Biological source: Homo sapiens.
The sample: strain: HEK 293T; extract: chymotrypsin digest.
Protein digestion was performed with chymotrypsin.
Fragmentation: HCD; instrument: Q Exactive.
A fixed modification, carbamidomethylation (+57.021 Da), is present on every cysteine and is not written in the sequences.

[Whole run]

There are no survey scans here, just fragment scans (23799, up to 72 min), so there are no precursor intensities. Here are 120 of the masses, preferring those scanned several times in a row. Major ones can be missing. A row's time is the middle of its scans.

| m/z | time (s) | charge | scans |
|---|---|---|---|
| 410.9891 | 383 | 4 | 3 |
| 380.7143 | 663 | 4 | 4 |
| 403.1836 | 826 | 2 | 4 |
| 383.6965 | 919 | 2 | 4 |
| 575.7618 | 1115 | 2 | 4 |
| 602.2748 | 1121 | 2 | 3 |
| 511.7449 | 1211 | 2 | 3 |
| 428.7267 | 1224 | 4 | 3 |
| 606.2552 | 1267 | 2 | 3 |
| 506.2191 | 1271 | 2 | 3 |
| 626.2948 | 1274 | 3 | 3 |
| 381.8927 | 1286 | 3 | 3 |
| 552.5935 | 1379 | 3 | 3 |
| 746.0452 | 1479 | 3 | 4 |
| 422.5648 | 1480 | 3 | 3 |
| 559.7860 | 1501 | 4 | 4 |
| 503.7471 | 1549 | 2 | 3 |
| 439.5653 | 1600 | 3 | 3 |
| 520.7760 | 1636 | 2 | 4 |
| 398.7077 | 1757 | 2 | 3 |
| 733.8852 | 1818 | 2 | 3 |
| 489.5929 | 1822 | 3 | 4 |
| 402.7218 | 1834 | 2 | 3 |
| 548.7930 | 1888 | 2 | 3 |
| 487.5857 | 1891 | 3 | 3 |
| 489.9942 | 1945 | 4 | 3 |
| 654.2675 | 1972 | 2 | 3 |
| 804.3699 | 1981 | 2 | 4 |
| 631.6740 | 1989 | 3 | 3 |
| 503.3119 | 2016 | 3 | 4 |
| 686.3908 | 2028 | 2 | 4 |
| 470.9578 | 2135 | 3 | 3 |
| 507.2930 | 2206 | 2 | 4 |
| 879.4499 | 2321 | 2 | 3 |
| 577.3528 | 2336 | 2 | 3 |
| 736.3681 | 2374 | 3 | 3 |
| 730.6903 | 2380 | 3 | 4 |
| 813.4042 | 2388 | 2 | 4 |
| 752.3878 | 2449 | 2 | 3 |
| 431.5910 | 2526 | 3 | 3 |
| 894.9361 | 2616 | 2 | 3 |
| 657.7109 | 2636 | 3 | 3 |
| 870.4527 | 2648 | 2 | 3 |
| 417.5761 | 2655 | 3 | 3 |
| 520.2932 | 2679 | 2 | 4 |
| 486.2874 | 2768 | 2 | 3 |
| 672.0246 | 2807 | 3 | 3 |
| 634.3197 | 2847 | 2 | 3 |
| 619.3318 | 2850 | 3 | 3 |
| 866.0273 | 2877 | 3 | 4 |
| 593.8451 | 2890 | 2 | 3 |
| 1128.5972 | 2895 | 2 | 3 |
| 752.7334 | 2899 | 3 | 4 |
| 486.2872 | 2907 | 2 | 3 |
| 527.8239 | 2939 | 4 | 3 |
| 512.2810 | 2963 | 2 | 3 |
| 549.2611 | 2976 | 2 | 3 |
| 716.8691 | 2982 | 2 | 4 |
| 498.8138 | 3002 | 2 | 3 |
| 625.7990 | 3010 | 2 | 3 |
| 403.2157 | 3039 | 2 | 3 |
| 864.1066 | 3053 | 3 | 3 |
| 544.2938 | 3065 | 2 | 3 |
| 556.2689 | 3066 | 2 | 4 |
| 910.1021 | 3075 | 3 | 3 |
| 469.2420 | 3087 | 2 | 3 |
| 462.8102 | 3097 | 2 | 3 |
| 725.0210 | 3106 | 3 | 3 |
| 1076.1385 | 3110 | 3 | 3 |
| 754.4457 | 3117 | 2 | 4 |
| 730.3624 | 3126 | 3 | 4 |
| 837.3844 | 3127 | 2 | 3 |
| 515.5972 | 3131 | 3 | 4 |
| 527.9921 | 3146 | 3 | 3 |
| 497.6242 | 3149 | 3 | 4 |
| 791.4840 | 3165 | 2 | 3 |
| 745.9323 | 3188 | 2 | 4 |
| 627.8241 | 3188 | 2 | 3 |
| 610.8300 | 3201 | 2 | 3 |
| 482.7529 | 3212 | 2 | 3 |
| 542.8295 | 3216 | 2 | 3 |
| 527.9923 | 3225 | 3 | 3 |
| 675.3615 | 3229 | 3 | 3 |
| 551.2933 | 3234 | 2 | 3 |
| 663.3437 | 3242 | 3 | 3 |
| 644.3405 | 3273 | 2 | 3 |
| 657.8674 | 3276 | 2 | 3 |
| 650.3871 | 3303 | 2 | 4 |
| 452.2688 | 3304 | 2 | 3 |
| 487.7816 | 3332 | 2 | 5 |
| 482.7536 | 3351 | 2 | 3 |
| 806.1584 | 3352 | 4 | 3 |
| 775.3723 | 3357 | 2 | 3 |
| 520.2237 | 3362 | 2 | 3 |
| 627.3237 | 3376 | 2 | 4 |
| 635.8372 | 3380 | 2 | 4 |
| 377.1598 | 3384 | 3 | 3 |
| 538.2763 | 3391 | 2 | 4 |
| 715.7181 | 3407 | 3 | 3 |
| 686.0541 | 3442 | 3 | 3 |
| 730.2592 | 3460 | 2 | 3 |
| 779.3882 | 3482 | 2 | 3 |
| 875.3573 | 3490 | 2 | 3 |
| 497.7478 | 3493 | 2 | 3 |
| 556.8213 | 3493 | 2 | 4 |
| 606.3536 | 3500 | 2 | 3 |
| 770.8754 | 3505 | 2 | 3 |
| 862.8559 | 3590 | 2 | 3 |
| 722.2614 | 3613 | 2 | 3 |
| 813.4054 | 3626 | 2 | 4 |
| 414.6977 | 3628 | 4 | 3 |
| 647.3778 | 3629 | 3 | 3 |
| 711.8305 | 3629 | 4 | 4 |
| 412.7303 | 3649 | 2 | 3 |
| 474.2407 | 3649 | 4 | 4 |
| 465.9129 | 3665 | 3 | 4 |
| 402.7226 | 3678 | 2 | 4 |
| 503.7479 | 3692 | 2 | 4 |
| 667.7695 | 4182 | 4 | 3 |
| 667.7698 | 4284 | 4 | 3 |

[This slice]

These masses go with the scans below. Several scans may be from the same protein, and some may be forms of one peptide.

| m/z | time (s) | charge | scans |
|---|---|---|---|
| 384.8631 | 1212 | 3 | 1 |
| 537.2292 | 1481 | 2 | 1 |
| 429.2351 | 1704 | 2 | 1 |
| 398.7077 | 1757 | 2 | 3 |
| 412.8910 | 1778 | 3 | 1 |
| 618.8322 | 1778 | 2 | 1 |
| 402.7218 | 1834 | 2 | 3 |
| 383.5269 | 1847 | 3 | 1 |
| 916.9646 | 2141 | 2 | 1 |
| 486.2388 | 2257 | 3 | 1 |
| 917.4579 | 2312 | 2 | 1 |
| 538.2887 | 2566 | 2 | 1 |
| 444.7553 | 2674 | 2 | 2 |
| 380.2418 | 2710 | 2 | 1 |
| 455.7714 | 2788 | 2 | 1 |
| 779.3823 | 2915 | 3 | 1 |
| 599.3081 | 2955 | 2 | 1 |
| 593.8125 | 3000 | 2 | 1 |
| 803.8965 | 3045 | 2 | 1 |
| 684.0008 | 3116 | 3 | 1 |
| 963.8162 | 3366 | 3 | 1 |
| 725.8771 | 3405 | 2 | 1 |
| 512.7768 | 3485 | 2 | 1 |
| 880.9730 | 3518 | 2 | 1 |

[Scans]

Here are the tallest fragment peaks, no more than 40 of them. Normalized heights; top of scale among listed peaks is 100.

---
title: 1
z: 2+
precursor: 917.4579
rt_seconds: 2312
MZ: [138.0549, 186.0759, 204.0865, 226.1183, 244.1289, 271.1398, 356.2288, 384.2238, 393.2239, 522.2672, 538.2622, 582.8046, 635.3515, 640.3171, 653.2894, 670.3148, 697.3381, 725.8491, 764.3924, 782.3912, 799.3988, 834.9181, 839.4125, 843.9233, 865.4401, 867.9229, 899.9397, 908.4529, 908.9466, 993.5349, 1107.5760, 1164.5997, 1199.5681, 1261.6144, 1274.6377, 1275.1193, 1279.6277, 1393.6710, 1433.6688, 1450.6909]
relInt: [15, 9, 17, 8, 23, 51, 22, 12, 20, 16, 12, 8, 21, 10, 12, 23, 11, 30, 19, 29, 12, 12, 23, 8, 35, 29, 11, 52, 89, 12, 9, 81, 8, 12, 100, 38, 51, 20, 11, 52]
Best match: VGNLGNN[+0.9840]GNKTELERAF (high, 99%)
Interpreted peaks: parent-NH3++ = 908.9466; y10 = 1164.5997; y13 = 1450.6909; parent-H2O++ = 908.4529; b3 = 271.1398; y11 = 1279.6277; y7 = 865.4401; y13++ = 725.8491; y16++ = 867.9229; y14++ = 782.3912; y15++ = 839.4125; b7 = 670.3148; a4 = 356.2288; y5 = 635.3515; y3 = 393.2239; y12 = 1393.6710; y6 = 764.3924; y4 = 522.2672; b4 = 384.2238; b15++ = 799.3988; b7-NH3 = 653.2894; b16++ = 834.9181; y8 = 993.5349; b6-NH3 = 538.2622; y11-H2O = 1261.6144; y13-NH3 = 1433.6688; y12++ = 697.3381; y11++ = 640.3171; y9 = 1107.5760; y10++ = 582.8046; b12 = 1199.5681

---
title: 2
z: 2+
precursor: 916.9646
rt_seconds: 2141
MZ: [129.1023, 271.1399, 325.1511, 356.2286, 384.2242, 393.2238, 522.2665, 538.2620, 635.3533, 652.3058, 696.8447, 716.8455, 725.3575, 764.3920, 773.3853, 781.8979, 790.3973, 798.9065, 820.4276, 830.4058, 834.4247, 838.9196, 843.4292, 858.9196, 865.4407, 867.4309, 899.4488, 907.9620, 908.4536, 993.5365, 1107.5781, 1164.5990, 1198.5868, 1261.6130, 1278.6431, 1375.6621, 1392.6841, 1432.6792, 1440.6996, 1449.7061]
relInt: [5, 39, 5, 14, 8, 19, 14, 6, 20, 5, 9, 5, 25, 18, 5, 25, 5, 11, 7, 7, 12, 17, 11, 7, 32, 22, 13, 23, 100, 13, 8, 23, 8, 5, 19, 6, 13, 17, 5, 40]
Relative to scan 1, the neutral mass is about 0.99 Da lighter. Recurring here: scan 1's y3, y4, y5, y6, y7, y8, y9 and y10. Moved by the same mass, divided by the ion's charge: that scan's b12 to 1198.5868, b15++ to 798.9065, b16++ to 834.4247, y11 to 1278.6431, y12 to 1392.6841.
Best match: VGNLGNNGNKTELERAF (high, 99%)
Interpreted peaks: parent-NH3++ = 908.4536; y13 = 1449.7061; b3 = 271.1399; y7 = 865.4407; y14++ = 781.8979; y13++ = 725.3575; parent-H2O++ = 907.9620; y10 = 1164.5990; y16++ = 867.4309; y5 = 635.3533; y11 = 1278.6431; y3 = 393.2238; y6 = 764.3920; y15++ = 838.9196; y13-NH3 = 1432.6792; a4 = 356.2286; y4 = 522.2665; y12 = 1392.6841; y8 = 993.5365; b16++ = 834.4247; b15++ = 798.9065; y12++ = 696.8447; y9 = 1107.5781; b12 = 1198.5868; b4 = 384.2242; y16-NH3++ = 858.9196; y15-NH3++ = 830.4058; y12-NH3 = 1375.6621; b6-NH3 = 538.2620; b7-NH3 = 652.3058; y14-NH3++ = 773.3853; a2 = 129.1023; y13-NH3++ = 716.8455; y11-NH3 = 1261.6130; b15-NH3++ = 790.3973; b14 = 1440.6996

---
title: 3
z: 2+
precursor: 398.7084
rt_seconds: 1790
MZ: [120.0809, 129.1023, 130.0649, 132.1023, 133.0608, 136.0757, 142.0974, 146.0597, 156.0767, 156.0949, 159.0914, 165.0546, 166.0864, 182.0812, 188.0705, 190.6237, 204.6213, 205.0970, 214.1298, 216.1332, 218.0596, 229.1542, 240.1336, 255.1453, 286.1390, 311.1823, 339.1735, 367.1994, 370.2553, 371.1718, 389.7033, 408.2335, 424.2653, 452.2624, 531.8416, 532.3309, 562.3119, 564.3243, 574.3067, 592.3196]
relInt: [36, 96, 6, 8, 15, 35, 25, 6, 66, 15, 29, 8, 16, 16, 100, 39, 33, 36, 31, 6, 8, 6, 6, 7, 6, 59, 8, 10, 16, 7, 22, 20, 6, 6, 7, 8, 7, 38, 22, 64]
Best match: RGPPPSW (fairly high, 95%)
Interpreted peaks: b6 = 592.3196; b3 = 311.1823; a6 = 564.3243; y1 = 205.0970; b4++ = 204.6213; b2 = 214.1298; imm. W = 159.0914; parent-H2O++ = 389.7033; b6-H2O = 574.3067; b4 = 408.2335; y3-H2O = 371.1718

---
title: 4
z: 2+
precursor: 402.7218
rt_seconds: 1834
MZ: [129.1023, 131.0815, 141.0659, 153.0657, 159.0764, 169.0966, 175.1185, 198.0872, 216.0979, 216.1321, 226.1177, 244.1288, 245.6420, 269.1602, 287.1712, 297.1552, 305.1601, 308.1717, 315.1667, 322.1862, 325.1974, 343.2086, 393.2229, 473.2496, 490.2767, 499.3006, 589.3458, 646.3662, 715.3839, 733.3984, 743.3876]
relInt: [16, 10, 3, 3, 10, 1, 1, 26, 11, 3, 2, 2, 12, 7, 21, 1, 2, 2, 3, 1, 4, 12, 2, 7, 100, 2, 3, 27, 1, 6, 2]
Best match: ASGVPARF (high, 99%)
Interpreted peaks: y4 = 490.2767; y6 = 646.3662; b3-H2O = 198.0872; a4 = 287.1712; y4++ = 245.6420; b3 = 216.0979; b2 = 159.0764; a2 = 131.0815; y4-NH3 = 473.2496; y7 = 733.3984; int(PAR) = 325.1974; b4 = 315.1667; b2-H2O = 141.0659; y5 = 589.3458; y2-NH3 = 305.1601; y3 = 393.2229; int(SGV) = 244.1288; int(SGV-H2O) = 226.1177; y2 = 322.1862; int(PA) = 169.0966; y7-H2O = 715.3839; b4-H2O = 297.1552

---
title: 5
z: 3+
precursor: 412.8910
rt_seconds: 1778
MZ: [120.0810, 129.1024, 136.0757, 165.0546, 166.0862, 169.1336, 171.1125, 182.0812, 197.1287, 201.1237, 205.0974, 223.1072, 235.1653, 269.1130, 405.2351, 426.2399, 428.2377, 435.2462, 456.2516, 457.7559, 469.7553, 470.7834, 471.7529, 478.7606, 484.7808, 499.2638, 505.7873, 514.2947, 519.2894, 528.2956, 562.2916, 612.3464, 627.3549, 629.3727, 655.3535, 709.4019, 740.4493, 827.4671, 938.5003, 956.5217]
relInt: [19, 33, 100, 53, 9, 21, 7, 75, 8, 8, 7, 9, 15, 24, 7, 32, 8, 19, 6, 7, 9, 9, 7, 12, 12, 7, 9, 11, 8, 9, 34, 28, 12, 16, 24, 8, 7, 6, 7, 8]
Best match: LGRGLDKEVSY (high, 99%)
Interpreted peaks: imm. Y = 136.0757; y1 = 182.0812; y10++ = 562.2916; b8-H2O++ = 426.2399; b6 = 612.3464; y2 = 269.1130; b8++ = 435.2462; b9++ = 484.7808; b10++ = 528.2956; b10-H2O++ = 519.2894; b2 = 171.1125

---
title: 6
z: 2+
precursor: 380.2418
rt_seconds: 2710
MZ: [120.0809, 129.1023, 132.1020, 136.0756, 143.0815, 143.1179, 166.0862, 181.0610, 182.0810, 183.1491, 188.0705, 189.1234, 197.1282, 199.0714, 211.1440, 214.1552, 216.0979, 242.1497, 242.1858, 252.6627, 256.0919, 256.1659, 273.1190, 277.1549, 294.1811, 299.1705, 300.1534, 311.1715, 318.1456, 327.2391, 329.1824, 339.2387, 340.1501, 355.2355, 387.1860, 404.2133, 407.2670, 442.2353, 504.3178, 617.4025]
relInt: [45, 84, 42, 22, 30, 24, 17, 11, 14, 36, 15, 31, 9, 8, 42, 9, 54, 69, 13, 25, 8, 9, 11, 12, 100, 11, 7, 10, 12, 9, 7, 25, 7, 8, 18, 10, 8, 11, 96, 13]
Best match: AAIPIKF (fairly high, 90%) / AALIKPF (very low, 10%)
More than one sequence is compatible with the scan.
Interpreted peaks, assuming the first: y2 = 294.1811; y4 = 504.3178; imm. F = 120.0809; b2 = 143.0815; y4++ = 252.6627; int(PIK) = 339.2387; y1 = 166.0862; y5 = 617.4025; y2-NH3 = 277.1549; b3 = 256.1659; y3 = 407.2670

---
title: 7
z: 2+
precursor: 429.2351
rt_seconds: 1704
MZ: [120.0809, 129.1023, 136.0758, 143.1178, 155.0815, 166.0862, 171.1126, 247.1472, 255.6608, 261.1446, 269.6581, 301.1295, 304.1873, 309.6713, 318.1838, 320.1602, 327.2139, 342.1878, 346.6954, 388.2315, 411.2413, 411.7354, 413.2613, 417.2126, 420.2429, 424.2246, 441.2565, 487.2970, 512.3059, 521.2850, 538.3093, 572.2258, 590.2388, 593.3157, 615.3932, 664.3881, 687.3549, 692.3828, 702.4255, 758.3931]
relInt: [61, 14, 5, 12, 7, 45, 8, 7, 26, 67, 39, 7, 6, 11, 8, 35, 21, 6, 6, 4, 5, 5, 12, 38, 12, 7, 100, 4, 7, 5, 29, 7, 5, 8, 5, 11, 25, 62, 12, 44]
Best match: VARNPPGF (high, 99%)
Interpreted peaks: b4 = 441.2565; b5-NH3++ = 261.1446; b7 = 692.3828; imm. F = 120.0809; y1 = 166.0862; y7 = 758.3931; b5++ = 269.6581; y4 = 417.2126; y3 = 320.1602; b5 = 538.3093; y6 = 687.3549; b3 = 327.2139; a4 = 413.2613; a2 = 143.1178; b6-NH3++ = 309.6713; a7 = 664.3881; b2 = 171.1126; b6++ = 318.1838; int(PG) = 155.0815; int(ARN) = 342.1878; b7++ = 346.6954; b5-NH3 = 521.2850

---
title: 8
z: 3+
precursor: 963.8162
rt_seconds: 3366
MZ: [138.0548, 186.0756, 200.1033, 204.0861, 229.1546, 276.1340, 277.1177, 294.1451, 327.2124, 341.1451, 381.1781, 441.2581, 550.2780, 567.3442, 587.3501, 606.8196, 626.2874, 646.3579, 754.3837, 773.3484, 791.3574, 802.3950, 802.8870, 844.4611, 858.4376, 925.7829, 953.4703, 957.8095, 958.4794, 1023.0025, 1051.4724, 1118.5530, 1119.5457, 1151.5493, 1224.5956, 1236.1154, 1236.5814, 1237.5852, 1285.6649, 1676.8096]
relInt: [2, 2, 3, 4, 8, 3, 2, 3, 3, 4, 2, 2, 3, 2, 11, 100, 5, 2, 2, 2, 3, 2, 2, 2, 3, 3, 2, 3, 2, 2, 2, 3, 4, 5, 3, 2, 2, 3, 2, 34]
Best match: VARNPPGFAFVEFEDPRDAADAVREL at M+1 (fairly high, 90%)
Interpreted peaks: y11++ = 606.8196; b15 = 1676.8096; y5 = 587.3501; b21++ = 1151.5493; int(PRDAAD) = 626.2874; parent-NH3+++ = 957.8095; y20-H2O++ = 1118.5530; y22++ = 1224.5956; b3 = 327.2124; int(GFA) = 276.1340; y14++ = 802.3950; b4 = 441.2581; int(EF) = 277.1177; y8 = 844.4611; b18++ = 1023.0025; b12 = 1285.6649; b23++ = 1236.5814

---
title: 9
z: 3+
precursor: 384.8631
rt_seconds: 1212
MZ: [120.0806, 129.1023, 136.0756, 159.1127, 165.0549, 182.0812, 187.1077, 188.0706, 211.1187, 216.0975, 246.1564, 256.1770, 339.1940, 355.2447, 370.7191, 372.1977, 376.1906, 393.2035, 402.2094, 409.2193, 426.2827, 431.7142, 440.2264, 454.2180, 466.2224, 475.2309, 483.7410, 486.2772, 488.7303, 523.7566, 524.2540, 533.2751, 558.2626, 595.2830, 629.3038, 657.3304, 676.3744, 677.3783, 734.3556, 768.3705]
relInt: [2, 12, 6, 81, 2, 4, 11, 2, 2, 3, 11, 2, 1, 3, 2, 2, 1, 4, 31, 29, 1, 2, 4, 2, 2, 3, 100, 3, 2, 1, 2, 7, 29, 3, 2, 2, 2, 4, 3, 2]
Best match: SVSQRADARY (high, 99%)
Interpreted peaks: y8++ = 483.7410; a2 = 159.1127; y3 = 409.2193; b2 = 187.1077; y9++ = 533.2751; imm. Y = 136.0756; y1 = 182.0812; y7++ = 440.2264; y8-NH3++ = 475.2309; y5 = 595.2830; int(SQ) = 216.0975; y6-NH3 = 734.3556; int(SQR) = 372.1977; y7-NH3++ = 431.7142

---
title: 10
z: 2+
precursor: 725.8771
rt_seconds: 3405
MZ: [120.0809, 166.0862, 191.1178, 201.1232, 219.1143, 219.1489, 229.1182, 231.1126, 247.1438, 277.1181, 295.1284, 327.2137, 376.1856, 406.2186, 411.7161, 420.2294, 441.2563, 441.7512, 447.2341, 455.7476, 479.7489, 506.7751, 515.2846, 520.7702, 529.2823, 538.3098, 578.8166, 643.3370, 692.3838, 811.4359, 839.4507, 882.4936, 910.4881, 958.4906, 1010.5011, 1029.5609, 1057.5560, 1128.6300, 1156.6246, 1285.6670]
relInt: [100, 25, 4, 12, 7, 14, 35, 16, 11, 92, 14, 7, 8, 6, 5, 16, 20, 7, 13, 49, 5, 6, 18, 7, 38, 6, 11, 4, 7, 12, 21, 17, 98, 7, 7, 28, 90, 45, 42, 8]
Compared with scan 7, this peptide measures about 593.28 Da heavier. The peaks in common include scan 7's b3, b4, b5, b7 and y1. Shifted by that mass, divided by the ion's charge: scan 7's b7++ to 643.3370 (b12++ here), y4 to 1010.5011 (y9 here).
Best match: VARNPPGFAFVEF (high, 99%)
Interpreted peaks: imm. F = 120.0809; b9 = 910.4881; y2-H2O = 277.1181; b10 = 1057.5560; b9++ = 455.7476; a11 = 1128.6300; b11 = 1156.6246; b10++ = 529.2823; int(VE) = 229.1182; a10 = 1029.5609; y1 = 166.0862; b8 = 839.4507; b4 = 441.2563; a9 = 882.4936; b8++ = 420.2294; int(FV-CO) = 219.1489; y2 = 295.1284; b9-NH3++ = 447.2341; int(VE-CO) = 201.1232; int(FV) = 247.1438; b11++ = 578.8166; b12 = 1285.6670; y3-H2O = 376.1856; int(FA) = 219.1143; b3 = 327.2137; y9 = 1010.5011; b7 = 692.3838; b10-NH3++ = 520.7702; b5 = 538.3098; b8-NH3++ = 411.7161; b12++ = 643.3370; int(FA-CO) = 191.1178

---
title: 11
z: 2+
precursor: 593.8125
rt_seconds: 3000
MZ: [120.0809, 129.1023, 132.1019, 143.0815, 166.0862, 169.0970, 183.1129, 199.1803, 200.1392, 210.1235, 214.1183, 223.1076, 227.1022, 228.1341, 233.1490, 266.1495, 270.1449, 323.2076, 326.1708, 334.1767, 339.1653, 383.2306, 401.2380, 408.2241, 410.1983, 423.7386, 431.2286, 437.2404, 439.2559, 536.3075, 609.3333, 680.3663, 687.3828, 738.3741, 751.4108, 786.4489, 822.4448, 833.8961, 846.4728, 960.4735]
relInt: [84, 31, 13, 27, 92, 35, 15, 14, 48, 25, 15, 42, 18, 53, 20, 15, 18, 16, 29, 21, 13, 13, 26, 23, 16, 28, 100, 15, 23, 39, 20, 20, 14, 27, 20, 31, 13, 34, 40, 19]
Best match: AAAPGIGAAAAAAGF (high, 99%)
Interpreted peaks: y1 = 166.0862; imm. F = 120.0809; int(GIG) = 228.1341; y2 = 223.1076; b2 = 143.0815; b8 = 609.3333; b9 = 680.3663; b10 = 751.4108; b3 = 214.1183; b11 = 822.4448

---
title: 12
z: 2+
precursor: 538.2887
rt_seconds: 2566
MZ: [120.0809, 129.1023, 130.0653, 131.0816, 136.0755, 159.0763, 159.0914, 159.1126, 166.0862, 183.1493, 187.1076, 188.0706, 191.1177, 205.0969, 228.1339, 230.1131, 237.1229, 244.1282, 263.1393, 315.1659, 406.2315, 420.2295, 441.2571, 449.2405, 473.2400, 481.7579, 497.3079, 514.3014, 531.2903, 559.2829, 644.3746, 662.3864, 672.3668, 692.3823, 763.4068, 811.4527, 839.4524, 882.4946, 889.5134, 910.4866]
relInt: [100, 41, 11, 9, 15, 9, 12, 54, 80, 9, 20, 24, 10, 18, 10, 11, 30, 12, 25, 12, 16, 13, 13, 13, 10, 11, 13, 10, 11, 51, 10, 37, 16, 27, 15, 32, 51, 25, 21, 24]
Compared with scan 7, this peptide measures about 218.11 Da heavier. Recurring here: scan 7's b4, b7 and y1.
Best match: VARNPPGFAF (fairly high, 90%)
Interpreted peaks: imm. F = 120.0809; y1 = 166.0862; b8 = 839.4524; a8 = 811.4527; y2 = 237.1229; b7 = 692.3823; a9 = 882.4946; b9 = 910.4866; b4 = 441.2571; b8++ = 420.2295

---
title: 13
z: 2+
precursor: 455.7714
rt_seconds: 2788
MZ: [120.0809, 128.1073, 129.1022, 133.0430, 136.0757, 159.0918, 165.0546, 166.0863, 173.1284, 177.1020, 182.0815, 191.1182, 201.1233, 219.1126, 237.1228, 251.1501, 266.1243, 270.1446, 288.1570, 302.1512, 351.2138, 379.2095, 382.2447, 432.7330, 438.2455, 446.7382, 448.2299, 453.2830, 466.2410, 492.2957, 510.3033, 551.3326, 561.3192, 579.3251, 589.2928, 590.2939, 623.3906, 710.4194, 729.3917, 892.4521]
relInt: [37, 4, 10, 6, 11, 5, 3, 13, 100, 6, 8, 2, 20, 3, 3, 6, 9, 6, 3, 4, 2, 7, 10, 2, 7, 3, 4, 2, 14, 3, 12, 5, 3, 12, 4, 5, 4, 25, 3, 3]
Best match: SISIGAHLL (high, 98%)
Interpreted peaks: a2 = 173.1284; y7 = 710.4194; b2 = 201.1233; y5 = 510.3033; y3 = 382.2447; int(GAH) = 266.1243; int(IGAH) = 379.2095; b3-H2O = 270.1446; int(HL) = 251.1501; y6 = 623.3906; b3 = 288.1570; y4 = 453.2830

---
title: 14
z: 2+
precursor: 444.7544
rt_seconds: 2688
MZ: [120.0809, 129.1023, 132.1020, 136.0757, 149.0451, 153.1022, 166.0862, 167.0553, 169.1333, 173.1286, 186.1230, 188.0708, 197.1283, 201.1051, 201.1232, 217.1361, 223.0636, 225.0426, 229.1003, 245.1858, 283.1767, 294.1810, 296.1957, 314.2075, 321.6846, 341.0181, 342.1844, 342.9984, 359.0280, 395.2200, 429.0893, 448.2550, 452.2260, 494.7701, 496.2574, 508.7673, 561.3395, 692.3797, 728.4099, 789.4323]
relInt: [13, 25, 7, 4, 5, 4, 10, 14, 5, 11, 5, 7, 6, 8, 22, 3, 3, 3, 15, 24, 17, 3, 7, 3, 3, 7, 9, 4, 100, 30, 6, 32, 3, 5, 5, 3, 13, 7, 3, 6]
Best match: VPMLPGKF (high, 99%)
Interpreted peaks: y4 = 448.2550; y7++ = 395.2200; int(PGK) = 283.1767; imm. F = 120.0809; y5 = 561.3395; y1 = 166.0862; int(PML) = 342.1844; y6 = 692.3797; b2 = 197.1283; y7 = 789.4323; a2 = 169.1333; int(PMLPG) = 496.2574; y2 = 294.1810

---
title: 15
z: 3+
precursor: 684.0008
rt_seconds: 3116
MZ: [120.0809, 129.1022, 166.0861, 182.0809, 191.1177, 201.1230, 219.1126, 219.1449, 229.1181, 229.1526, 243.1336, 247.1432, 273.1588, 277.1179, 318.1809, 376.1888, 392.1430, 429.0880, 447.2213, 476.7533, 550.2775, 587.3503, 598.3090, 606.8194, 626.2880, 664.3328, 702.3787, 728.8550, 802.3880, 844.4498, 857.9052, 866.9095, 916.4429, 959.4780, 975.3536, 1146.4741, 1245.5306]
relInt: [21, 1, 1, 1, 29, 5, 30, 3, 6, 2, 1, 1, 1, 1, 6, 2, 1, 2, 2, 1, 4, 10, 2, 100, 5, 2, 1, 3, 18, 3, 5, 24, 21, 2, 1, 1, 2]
Best match: AFVEFEDPRDAADAVREL (high, 99%)
Interpreted peaks: y11++ = 606.8194; b2 = 219.1126; a2 = 191.1177; y15++ = 866.9095; imm. F = 120.0809; y16++ = 916.4429; y14++ = 802.3880; y5 = 587.3503; int(VE) = 229.1181; b3 = 318.1809; int(PRDAAD) = 626.2880; y15-H2O++ = 857.9052; int(VE-CO) = 201.1230; y13++ = 728.8550; y8 = 844.4498; b4 = 447.2213; y11-NH3++ = 598.3090; y9 = 959.4780; int(FVE) = 376.1888; y12++ = 664.3328; y2-H2O = 243.1336; y6 = 702.3787; int(FV) = 247.1432; int(FED) = 392.1430; int(EF) = 277.1179

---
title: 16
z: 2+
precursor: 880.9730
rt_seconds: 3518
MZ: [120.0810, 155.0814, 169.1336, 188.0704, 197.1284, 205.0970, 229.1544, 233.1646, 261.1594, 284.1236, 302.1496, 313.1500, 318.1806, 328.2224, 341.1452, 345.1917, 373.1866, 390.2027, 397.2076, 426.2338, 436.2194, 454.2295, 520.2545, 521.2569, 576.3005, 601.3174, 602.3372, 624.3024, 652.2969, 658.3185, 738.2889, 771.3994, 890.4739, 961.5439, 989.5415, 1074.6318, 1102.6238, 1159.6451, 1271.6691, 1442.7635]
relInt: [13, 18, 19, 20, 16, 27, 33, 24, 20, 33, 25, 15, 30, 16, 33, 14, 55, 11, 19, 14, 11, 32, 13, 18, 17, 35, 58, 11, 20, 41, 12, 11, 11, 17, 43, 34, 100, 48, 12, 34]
Best match: FLEVGRSTVIGPGELW at M+1 (high, 99%)
Interpreted peaks: b10 = 1102.6238; b11 = 1159.6451; b9 = 989.5415; y6 = 658.3185; a10 = 1074.6318; b14 = 1442.7635; int(PGE) = 284.1236; int(GPGE) = 341.1452; y2 = 318.1806; y1 = 205.0970; a2 = 233.1646; b2 = 261.1594; int(PGEL) = 397.2076; int(GP) = 155.0814; a9 = 961.5439; imm. F = 120.0810; y12 = 1271.6691; b8 = 890.4739; y7 = 771.3994; b3 = 390.2027

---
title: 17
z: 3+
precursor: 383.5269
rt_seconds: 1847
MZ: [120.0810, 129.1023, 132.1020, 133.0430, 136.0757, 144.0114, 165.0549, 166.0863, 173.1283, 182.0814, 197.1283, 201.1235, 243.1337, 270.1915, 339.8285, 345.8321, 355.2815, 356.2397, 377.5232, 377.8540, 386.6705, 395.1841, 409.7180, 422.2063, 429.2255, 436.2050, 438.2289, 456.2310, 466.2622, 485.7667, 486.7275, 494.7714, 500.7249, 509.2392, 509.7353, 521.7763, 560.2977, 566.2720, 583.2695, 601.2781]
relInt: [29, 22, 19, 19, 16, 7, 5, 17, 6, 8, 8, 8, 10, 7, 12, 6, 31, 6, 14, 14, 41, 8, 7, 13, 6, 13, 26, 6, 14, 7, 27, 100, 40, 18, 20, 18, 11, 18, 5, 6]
Best match: CGCRVRVEL (high, 99%)
Interpreted peaks: y8++ = 494.7714; b6-NH3++ = 386.6705; b8-NH3++ = 500.7249; a1 = 133.0430; y1 = 132.1020; b8++ = 509.2392; parent-NH3+++ = 377.8540; y7++ = 466.2622; parent-H2O+++ = 377.5232; b7-NH3++ = 436.2050; y2-H2O = 243.1337; b6++ = 395.1841; y8-H2O++ = 485.7667

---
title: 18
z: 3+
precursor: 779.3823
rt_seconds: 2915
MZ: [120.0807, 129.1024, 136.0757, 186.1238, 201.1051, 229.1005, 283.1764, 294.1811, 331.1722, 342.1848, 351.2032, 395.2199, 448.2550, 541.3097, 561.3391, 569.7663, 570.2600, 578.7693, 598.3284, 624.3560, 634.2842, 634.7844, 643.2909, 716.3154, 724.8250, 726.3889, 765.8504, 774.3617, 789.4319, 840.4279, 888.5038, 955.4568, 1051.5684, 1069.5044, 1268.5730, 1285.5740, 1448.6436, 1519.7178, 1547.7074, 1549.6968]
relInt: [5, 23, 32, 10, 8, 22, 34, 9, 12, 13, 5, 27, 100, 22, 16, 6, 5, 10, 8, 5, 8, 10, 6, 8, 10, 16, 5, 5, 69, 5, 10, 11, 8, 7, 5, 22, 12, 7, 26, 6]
Compared with scan 14, this peptide measures about 1447.63 Da heavier. Recurring here: that scan's y2, y4, y5, y7 and y7++.
Best match: RSSPLGQNDNSEYVPMLPGKF (high, 99%)
Interpreted peaks: y4 = 448.2550; y7 = 789.4319; int(PGK) = 283.1764; imm. Y = 136.0757; y7++ = 395.2199; b14 = 1547.7074; b5 = 541.3097; b12 = 1285.5740; int(PM) = 229.1005; y5 = 561.3391; b7 = 726.3889; int(PML) = 342.1848; b3 = 331.1722; b13 = 1448.6436; b9 = 955.4568; y8 = 888.5038; b13++ = 724.8250; b11++ = 578.7693; int(GK) = 186.1238; b12-NH3++ = 634.7844; y2 = 294.1811; int(PM-CO) = 201.1051; b12-H2O++ = 634.2842; y9 = 1051.5684; b6 = 598.3284; b13-NH3++ = 716.3154; b10 = 1069.5044; a14 = 1519.7178; b12++ = 643.2909; b11-H2O++ = 569.7663; b14-NH3++ = 765.8504; imm. F = 120.0807; b11-NH3++ = 570.2600; y3 = 351.2032; b8 = 840.4279; int(PMLPGK) = 624.3560; b14++ = 774.3617

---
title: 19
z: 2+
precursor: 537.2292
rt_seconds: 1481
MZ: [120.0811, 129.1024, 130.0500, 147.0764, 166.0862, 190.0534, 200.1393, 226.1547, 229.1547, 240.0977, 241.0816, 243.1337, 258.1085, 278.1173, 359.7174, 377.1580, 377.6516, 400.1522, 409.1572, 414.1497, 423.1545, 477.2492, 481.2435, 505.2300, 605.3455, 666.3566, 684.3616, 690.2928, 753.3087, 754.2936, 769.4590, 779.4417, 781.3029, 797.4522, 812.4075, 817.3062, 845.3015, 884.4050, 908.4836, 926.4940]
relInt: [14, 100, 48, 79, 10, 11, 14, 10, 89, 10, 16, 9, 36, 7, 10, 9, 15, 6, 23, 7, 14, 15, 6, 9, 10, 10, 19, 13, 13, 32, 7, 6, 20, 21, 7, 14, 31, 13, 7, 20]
Best match: [+42.0106]-M[+15.9949]HRDSCPL (medium, 80%) / something unlisted (very low, 20%)
Interpreted peaks: y2 = 229.1547; b6 = 845.3015; b6-CH4SO = 781.3029; b6++ = 423.1545; a6 = 817.3062; y7 = 884.4050; b1 = 190.0534; parent-CH4SO++ = 505.2300; b6-H2O++ = 414.1497

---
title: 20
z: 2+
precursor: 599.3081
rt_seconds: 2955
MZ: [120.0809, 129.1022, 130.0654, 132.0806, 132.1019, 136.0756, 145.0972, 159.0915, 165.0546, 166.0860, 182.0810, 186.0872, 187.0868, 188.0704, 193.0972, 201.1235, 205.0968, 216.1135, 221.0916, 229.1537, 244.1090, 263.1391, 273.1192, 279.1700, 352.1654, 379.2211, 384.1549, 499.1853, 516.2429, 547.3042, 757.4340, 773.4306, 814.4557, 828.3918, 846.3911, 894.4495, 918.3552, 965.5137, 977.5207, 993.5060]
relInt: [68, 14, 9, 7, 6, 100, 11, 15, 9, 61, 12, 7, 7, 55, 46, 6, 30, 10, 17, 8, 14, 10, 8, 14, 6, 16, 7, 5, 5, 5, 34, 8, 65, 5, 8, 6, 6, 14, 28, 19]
Best match: GYYGPLRSVW (high, 99%)
Interpreted peaks: imm. Y = 136.0756; y7 = 814.4557; a2 = 193.0972; y6 = 757.4340; y1 = 205.0968; y8 = 977.5207; b9 = 993.5060; b2 = 221.0916; y6++ = 379.2211; imm. W = 159.0915; a9 = 965.5137; y1-H2O = 187.0868; b3 = 384.1549; b8 = 894.4495

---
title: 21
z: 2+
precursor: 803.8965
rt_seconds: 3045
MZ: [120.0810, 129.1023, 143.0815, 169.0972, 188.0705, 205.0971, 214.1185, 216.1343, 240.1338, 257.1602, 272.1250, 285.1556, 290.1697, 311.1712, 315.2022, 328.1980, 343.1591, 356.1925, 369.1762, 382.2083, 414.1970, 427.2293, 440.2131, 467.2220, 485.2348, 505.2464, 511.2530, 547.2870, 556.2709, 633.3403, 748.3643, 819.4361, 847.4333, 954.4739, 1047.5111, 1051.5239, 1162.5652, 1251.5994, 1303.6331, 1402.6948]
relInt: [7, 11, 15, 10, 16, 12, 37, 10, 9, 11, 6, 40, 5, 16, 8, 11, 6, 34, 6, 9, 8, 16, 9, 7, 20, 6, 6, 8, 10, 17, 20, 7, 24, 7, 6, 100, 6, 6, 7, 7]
Best match: AAAAAAEPPFYKDVW (high, 99%)
Interpreted peaks: y8 = 1051.5239; b4 = 285.1556; b3 = 214.1185; b5 = 356.1925; int(PPFYKD) = 748.3643; int(PPFYK) = 633.3403; b6 = 427.2293; b2 = 143.0815; y1 = 205.0971; a5 = 328.1980; a4 = 257.1602; b7 = 556.2709; y4 = 547.2870; imm. F = 120.0810; y7 = 954.4739; b13 = 1303.6331; b14 = 1402.6948; int(AAEP) = 369.1762; int(PPFY) = 505.2464; int(AAAE) = 343.1591; y10 = 1251.5994; int(AAE) = 272.1250; y9-H2O = 1162.5652

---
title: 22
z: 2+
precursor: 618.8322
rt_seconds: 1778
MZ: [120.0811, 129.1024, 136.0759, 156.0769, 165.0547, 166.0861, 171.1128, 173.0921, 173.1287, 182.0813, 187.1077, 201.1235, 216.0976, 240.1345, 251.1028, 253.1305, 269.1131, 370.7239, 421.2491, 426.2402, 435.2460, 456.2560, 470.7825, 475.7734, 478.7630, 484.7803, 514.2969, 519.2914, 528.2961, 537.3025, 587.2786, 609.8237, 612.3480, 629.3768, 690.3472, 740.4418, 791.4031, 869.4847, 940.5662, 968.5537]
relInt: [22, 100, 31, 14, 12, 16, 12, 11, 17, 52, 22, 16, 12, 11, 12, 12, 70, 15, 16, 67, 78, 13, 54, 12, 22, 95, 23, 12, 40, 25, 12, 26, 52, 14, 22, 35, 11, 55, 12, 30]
The same neutral mass as scan 5, at another charge and at about the same time. The peaks in common include that scan's b2, b6, b8++, b9++, b10++, y1 and y2.
Best match: LGRGLDKEVSY (high, 99%)
Interpreted peaks: b9++ = 484.7803; b8++ = 435.2460; y2 = 269.1131; b8-H2O++ = 426.2402; b8 = 869.4847; b6 = 612.3480; y1 = 182.0813; b10++ = 528.2961; b7 = 740.4418; imm. Y = 136.0759; b9 = 968.5537; parent-H2O++ = 609.8237; int(VS) = 187.1077; b7++ = 370.7239; b10-H2O++ = 519.2914; y2-H2O = 251.1028; b9-H2O++ = 475.7734; b2 = 171.1128

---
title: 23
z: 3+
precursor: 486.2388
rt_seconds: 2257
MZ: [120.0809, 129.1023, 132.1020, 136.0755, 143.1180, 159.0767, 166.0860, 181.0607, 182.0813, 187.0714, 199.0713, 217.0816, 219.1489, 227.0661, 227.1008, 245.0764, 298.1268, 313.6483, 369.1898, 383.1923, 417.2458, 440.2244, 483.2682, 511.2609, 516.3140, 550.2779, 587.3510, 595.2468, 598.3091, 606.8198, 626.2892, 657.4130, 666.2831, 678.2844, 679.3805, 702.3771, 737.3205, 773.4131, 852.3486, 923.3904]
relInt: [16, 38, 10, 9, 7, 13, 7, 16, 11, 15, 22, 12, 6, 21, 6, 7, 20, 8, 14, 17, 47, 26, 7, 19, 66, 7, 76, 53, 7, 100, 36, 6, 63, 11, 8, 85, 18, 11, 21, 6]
Compared with scan 15, the neutral mass is about 593.29 Da lighter. Shared peaks include scan 15's y5, y6 and y11++.
Best match: EDPRDAADAVREL (high, 99%)
Interpreted peaks: y11++ = 606.8198; y6 = 702.3771; y5 = 587.3510; y4 = 516.3140; b6-H2O = 666.2831; b5-H2O = 595.2468; y3 = 417.2458; int(PRDAAD) = 626.2892; int(PRDA) = 440.2244; b2-H2O = 227.0661; b8-H2O = 852.3486; b5-H2O++ = 298.1268; int(PRDAA) = 511.2609; b7-H2O = 737.3205; int(DA) = 187.0714; int(DPR) = 369.1898; int(DA-CO) = 159.0767; a2 = 217.0816; y7 = 773.4131; y1 = 132.1020; b2 = 245.0764; y11-NH3++ = 598.3091; b9-H2O = 923.3904

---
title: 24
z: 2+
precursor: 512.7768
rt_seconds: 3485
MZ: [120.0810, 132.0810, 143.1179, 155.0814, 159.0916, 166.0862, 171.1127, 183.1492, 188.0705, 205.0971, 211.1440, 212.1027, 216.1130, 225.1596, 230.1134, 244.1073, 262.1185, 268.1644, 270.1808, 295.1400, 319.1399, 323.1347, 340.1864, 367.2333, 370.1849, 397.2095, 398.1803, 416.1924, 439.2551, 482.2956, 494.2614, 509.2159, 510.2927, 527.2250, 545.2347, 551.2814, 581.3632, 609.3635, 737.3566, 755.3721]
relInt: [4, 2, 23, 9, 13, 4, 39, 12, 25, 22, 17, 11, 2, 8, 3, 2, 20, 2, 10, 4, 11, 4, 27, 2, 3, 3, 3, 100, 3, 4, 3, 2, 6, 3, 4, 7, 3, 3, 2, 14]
Best match: GLVPLEPGGW (high, 99%)
Interpreted peaks: y4 = 416.1924; b2 = 171.1127; int(PLE) = 340.1864; a2 = 143.1179; y1 = 205.0971; y2 = 262.1185; int(PL) = 211.1440; y7 = 755.3721; imm. W = 159.0916; int(PL-CO) = 183.1492; int(PGG) = 212.1027; y3 = 319.1399; b3 = 270.1808; int(PG) = 155.0814; int(PLEPGG) = 551.2814; y5 = 545.2347; y4-H2O = 398.1803; int(LEPG) = 397.2095; int(PLEPG) = 494.2614; a6 = 581.3632; int(VPLE) = 439.2551; b6 = 609.3635; y5-H2O = 527.2250; y7-H2O = 737.3566; y2-H2O = 244.1073; b4 = 367.2333

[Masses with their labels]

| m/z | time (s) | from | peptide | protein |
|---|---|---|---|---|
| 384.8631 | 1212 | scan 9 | SVSQRADARY | IRS4 |
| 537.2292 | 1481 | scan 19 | [+42.0106]-M[+15.9949]HRDSCPL (uncertain) | SRSF3, if the peptide is right |
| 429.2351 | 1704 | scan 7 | VARNPPGF | SRSF3 |
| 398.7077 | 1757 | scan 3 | RGPPPSW | SRSF3 (or a close relative) |
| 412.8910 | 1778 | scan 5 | LGRGLDKEVSY | IRS4 |
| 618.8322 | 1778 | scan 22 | LGRGLDKEVSY | IRS4 |
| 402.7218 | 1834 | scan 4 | ASGVPARF | - |
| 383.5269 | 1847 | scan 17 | CGCRVRVEL | SRSF3 |
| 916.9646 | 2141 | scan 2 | VGNLGNNGNKTELERAF | SRSF3 |
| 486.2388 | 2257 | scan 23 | EDPRDAADAVREL | SRSF3 |
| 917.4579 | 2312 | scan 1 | VGNLGNN[+0.9840]GNKTELERAF | SRSF3 |
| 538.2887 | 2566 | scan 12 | VARNPPGFAF | SRSF3 |
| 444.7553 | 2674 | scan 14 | VPMLPGKF | IRS4 |
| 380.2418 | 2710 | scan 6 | AAIPIKF | RRP7A |
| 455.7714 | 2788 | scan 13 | SISIGAHLL | IRS4 |
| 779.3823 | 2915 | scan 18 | RSSPLGQNDNSEYVPMLPGKF | IRS4 |
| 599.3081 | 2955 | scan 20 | GYYGPLRSVW | SRSF3 |
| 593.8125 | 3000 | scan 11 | AAAPGIGAAAAAAGF | IRS4 |
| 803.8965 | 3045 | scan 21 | AAAAAAEPPFYKDVW | IRS4 |
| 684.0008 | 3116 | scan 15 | AFVEFEDPRDAADAVREL | SRSF3 |
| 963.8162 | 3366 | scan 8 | VARNPPGFAFVEFEDPRDAADAVREL at M+1 | SRSF3 |
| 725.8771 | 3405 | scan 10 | VARNPPGFAFVEF | SRSF3 |
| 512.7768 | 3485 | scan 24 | GLVPLEPGGW | IRS4 |
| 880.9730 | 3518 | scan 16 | FLEVGRSTVIGPGELW at M+1 | IRS4 |

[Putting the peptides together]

- Scans 1, 2, 3, 7, 8, 10, 12, 15, 17, 20 and 23: 10 peptides of Serine/arginine-rich splicing factor 3 (SRSF3, P84103). These scans cover residues 14-66, 72-80 and 90-96 of its 164 residues. 1 of the peptides could also come from a close relative. Scan 19 may belong here too.
- Scans 5, 9, 11, 13, 14, 16, 18, 21, 22 and 24: 9 peptides of Insulin receptor substrate 4 (IRS4, O14654). These scans cover residues 155-164, 221-235, 293-308, 344-352, 362-371, 816-847 and 1141-1155 of its 1257 residues.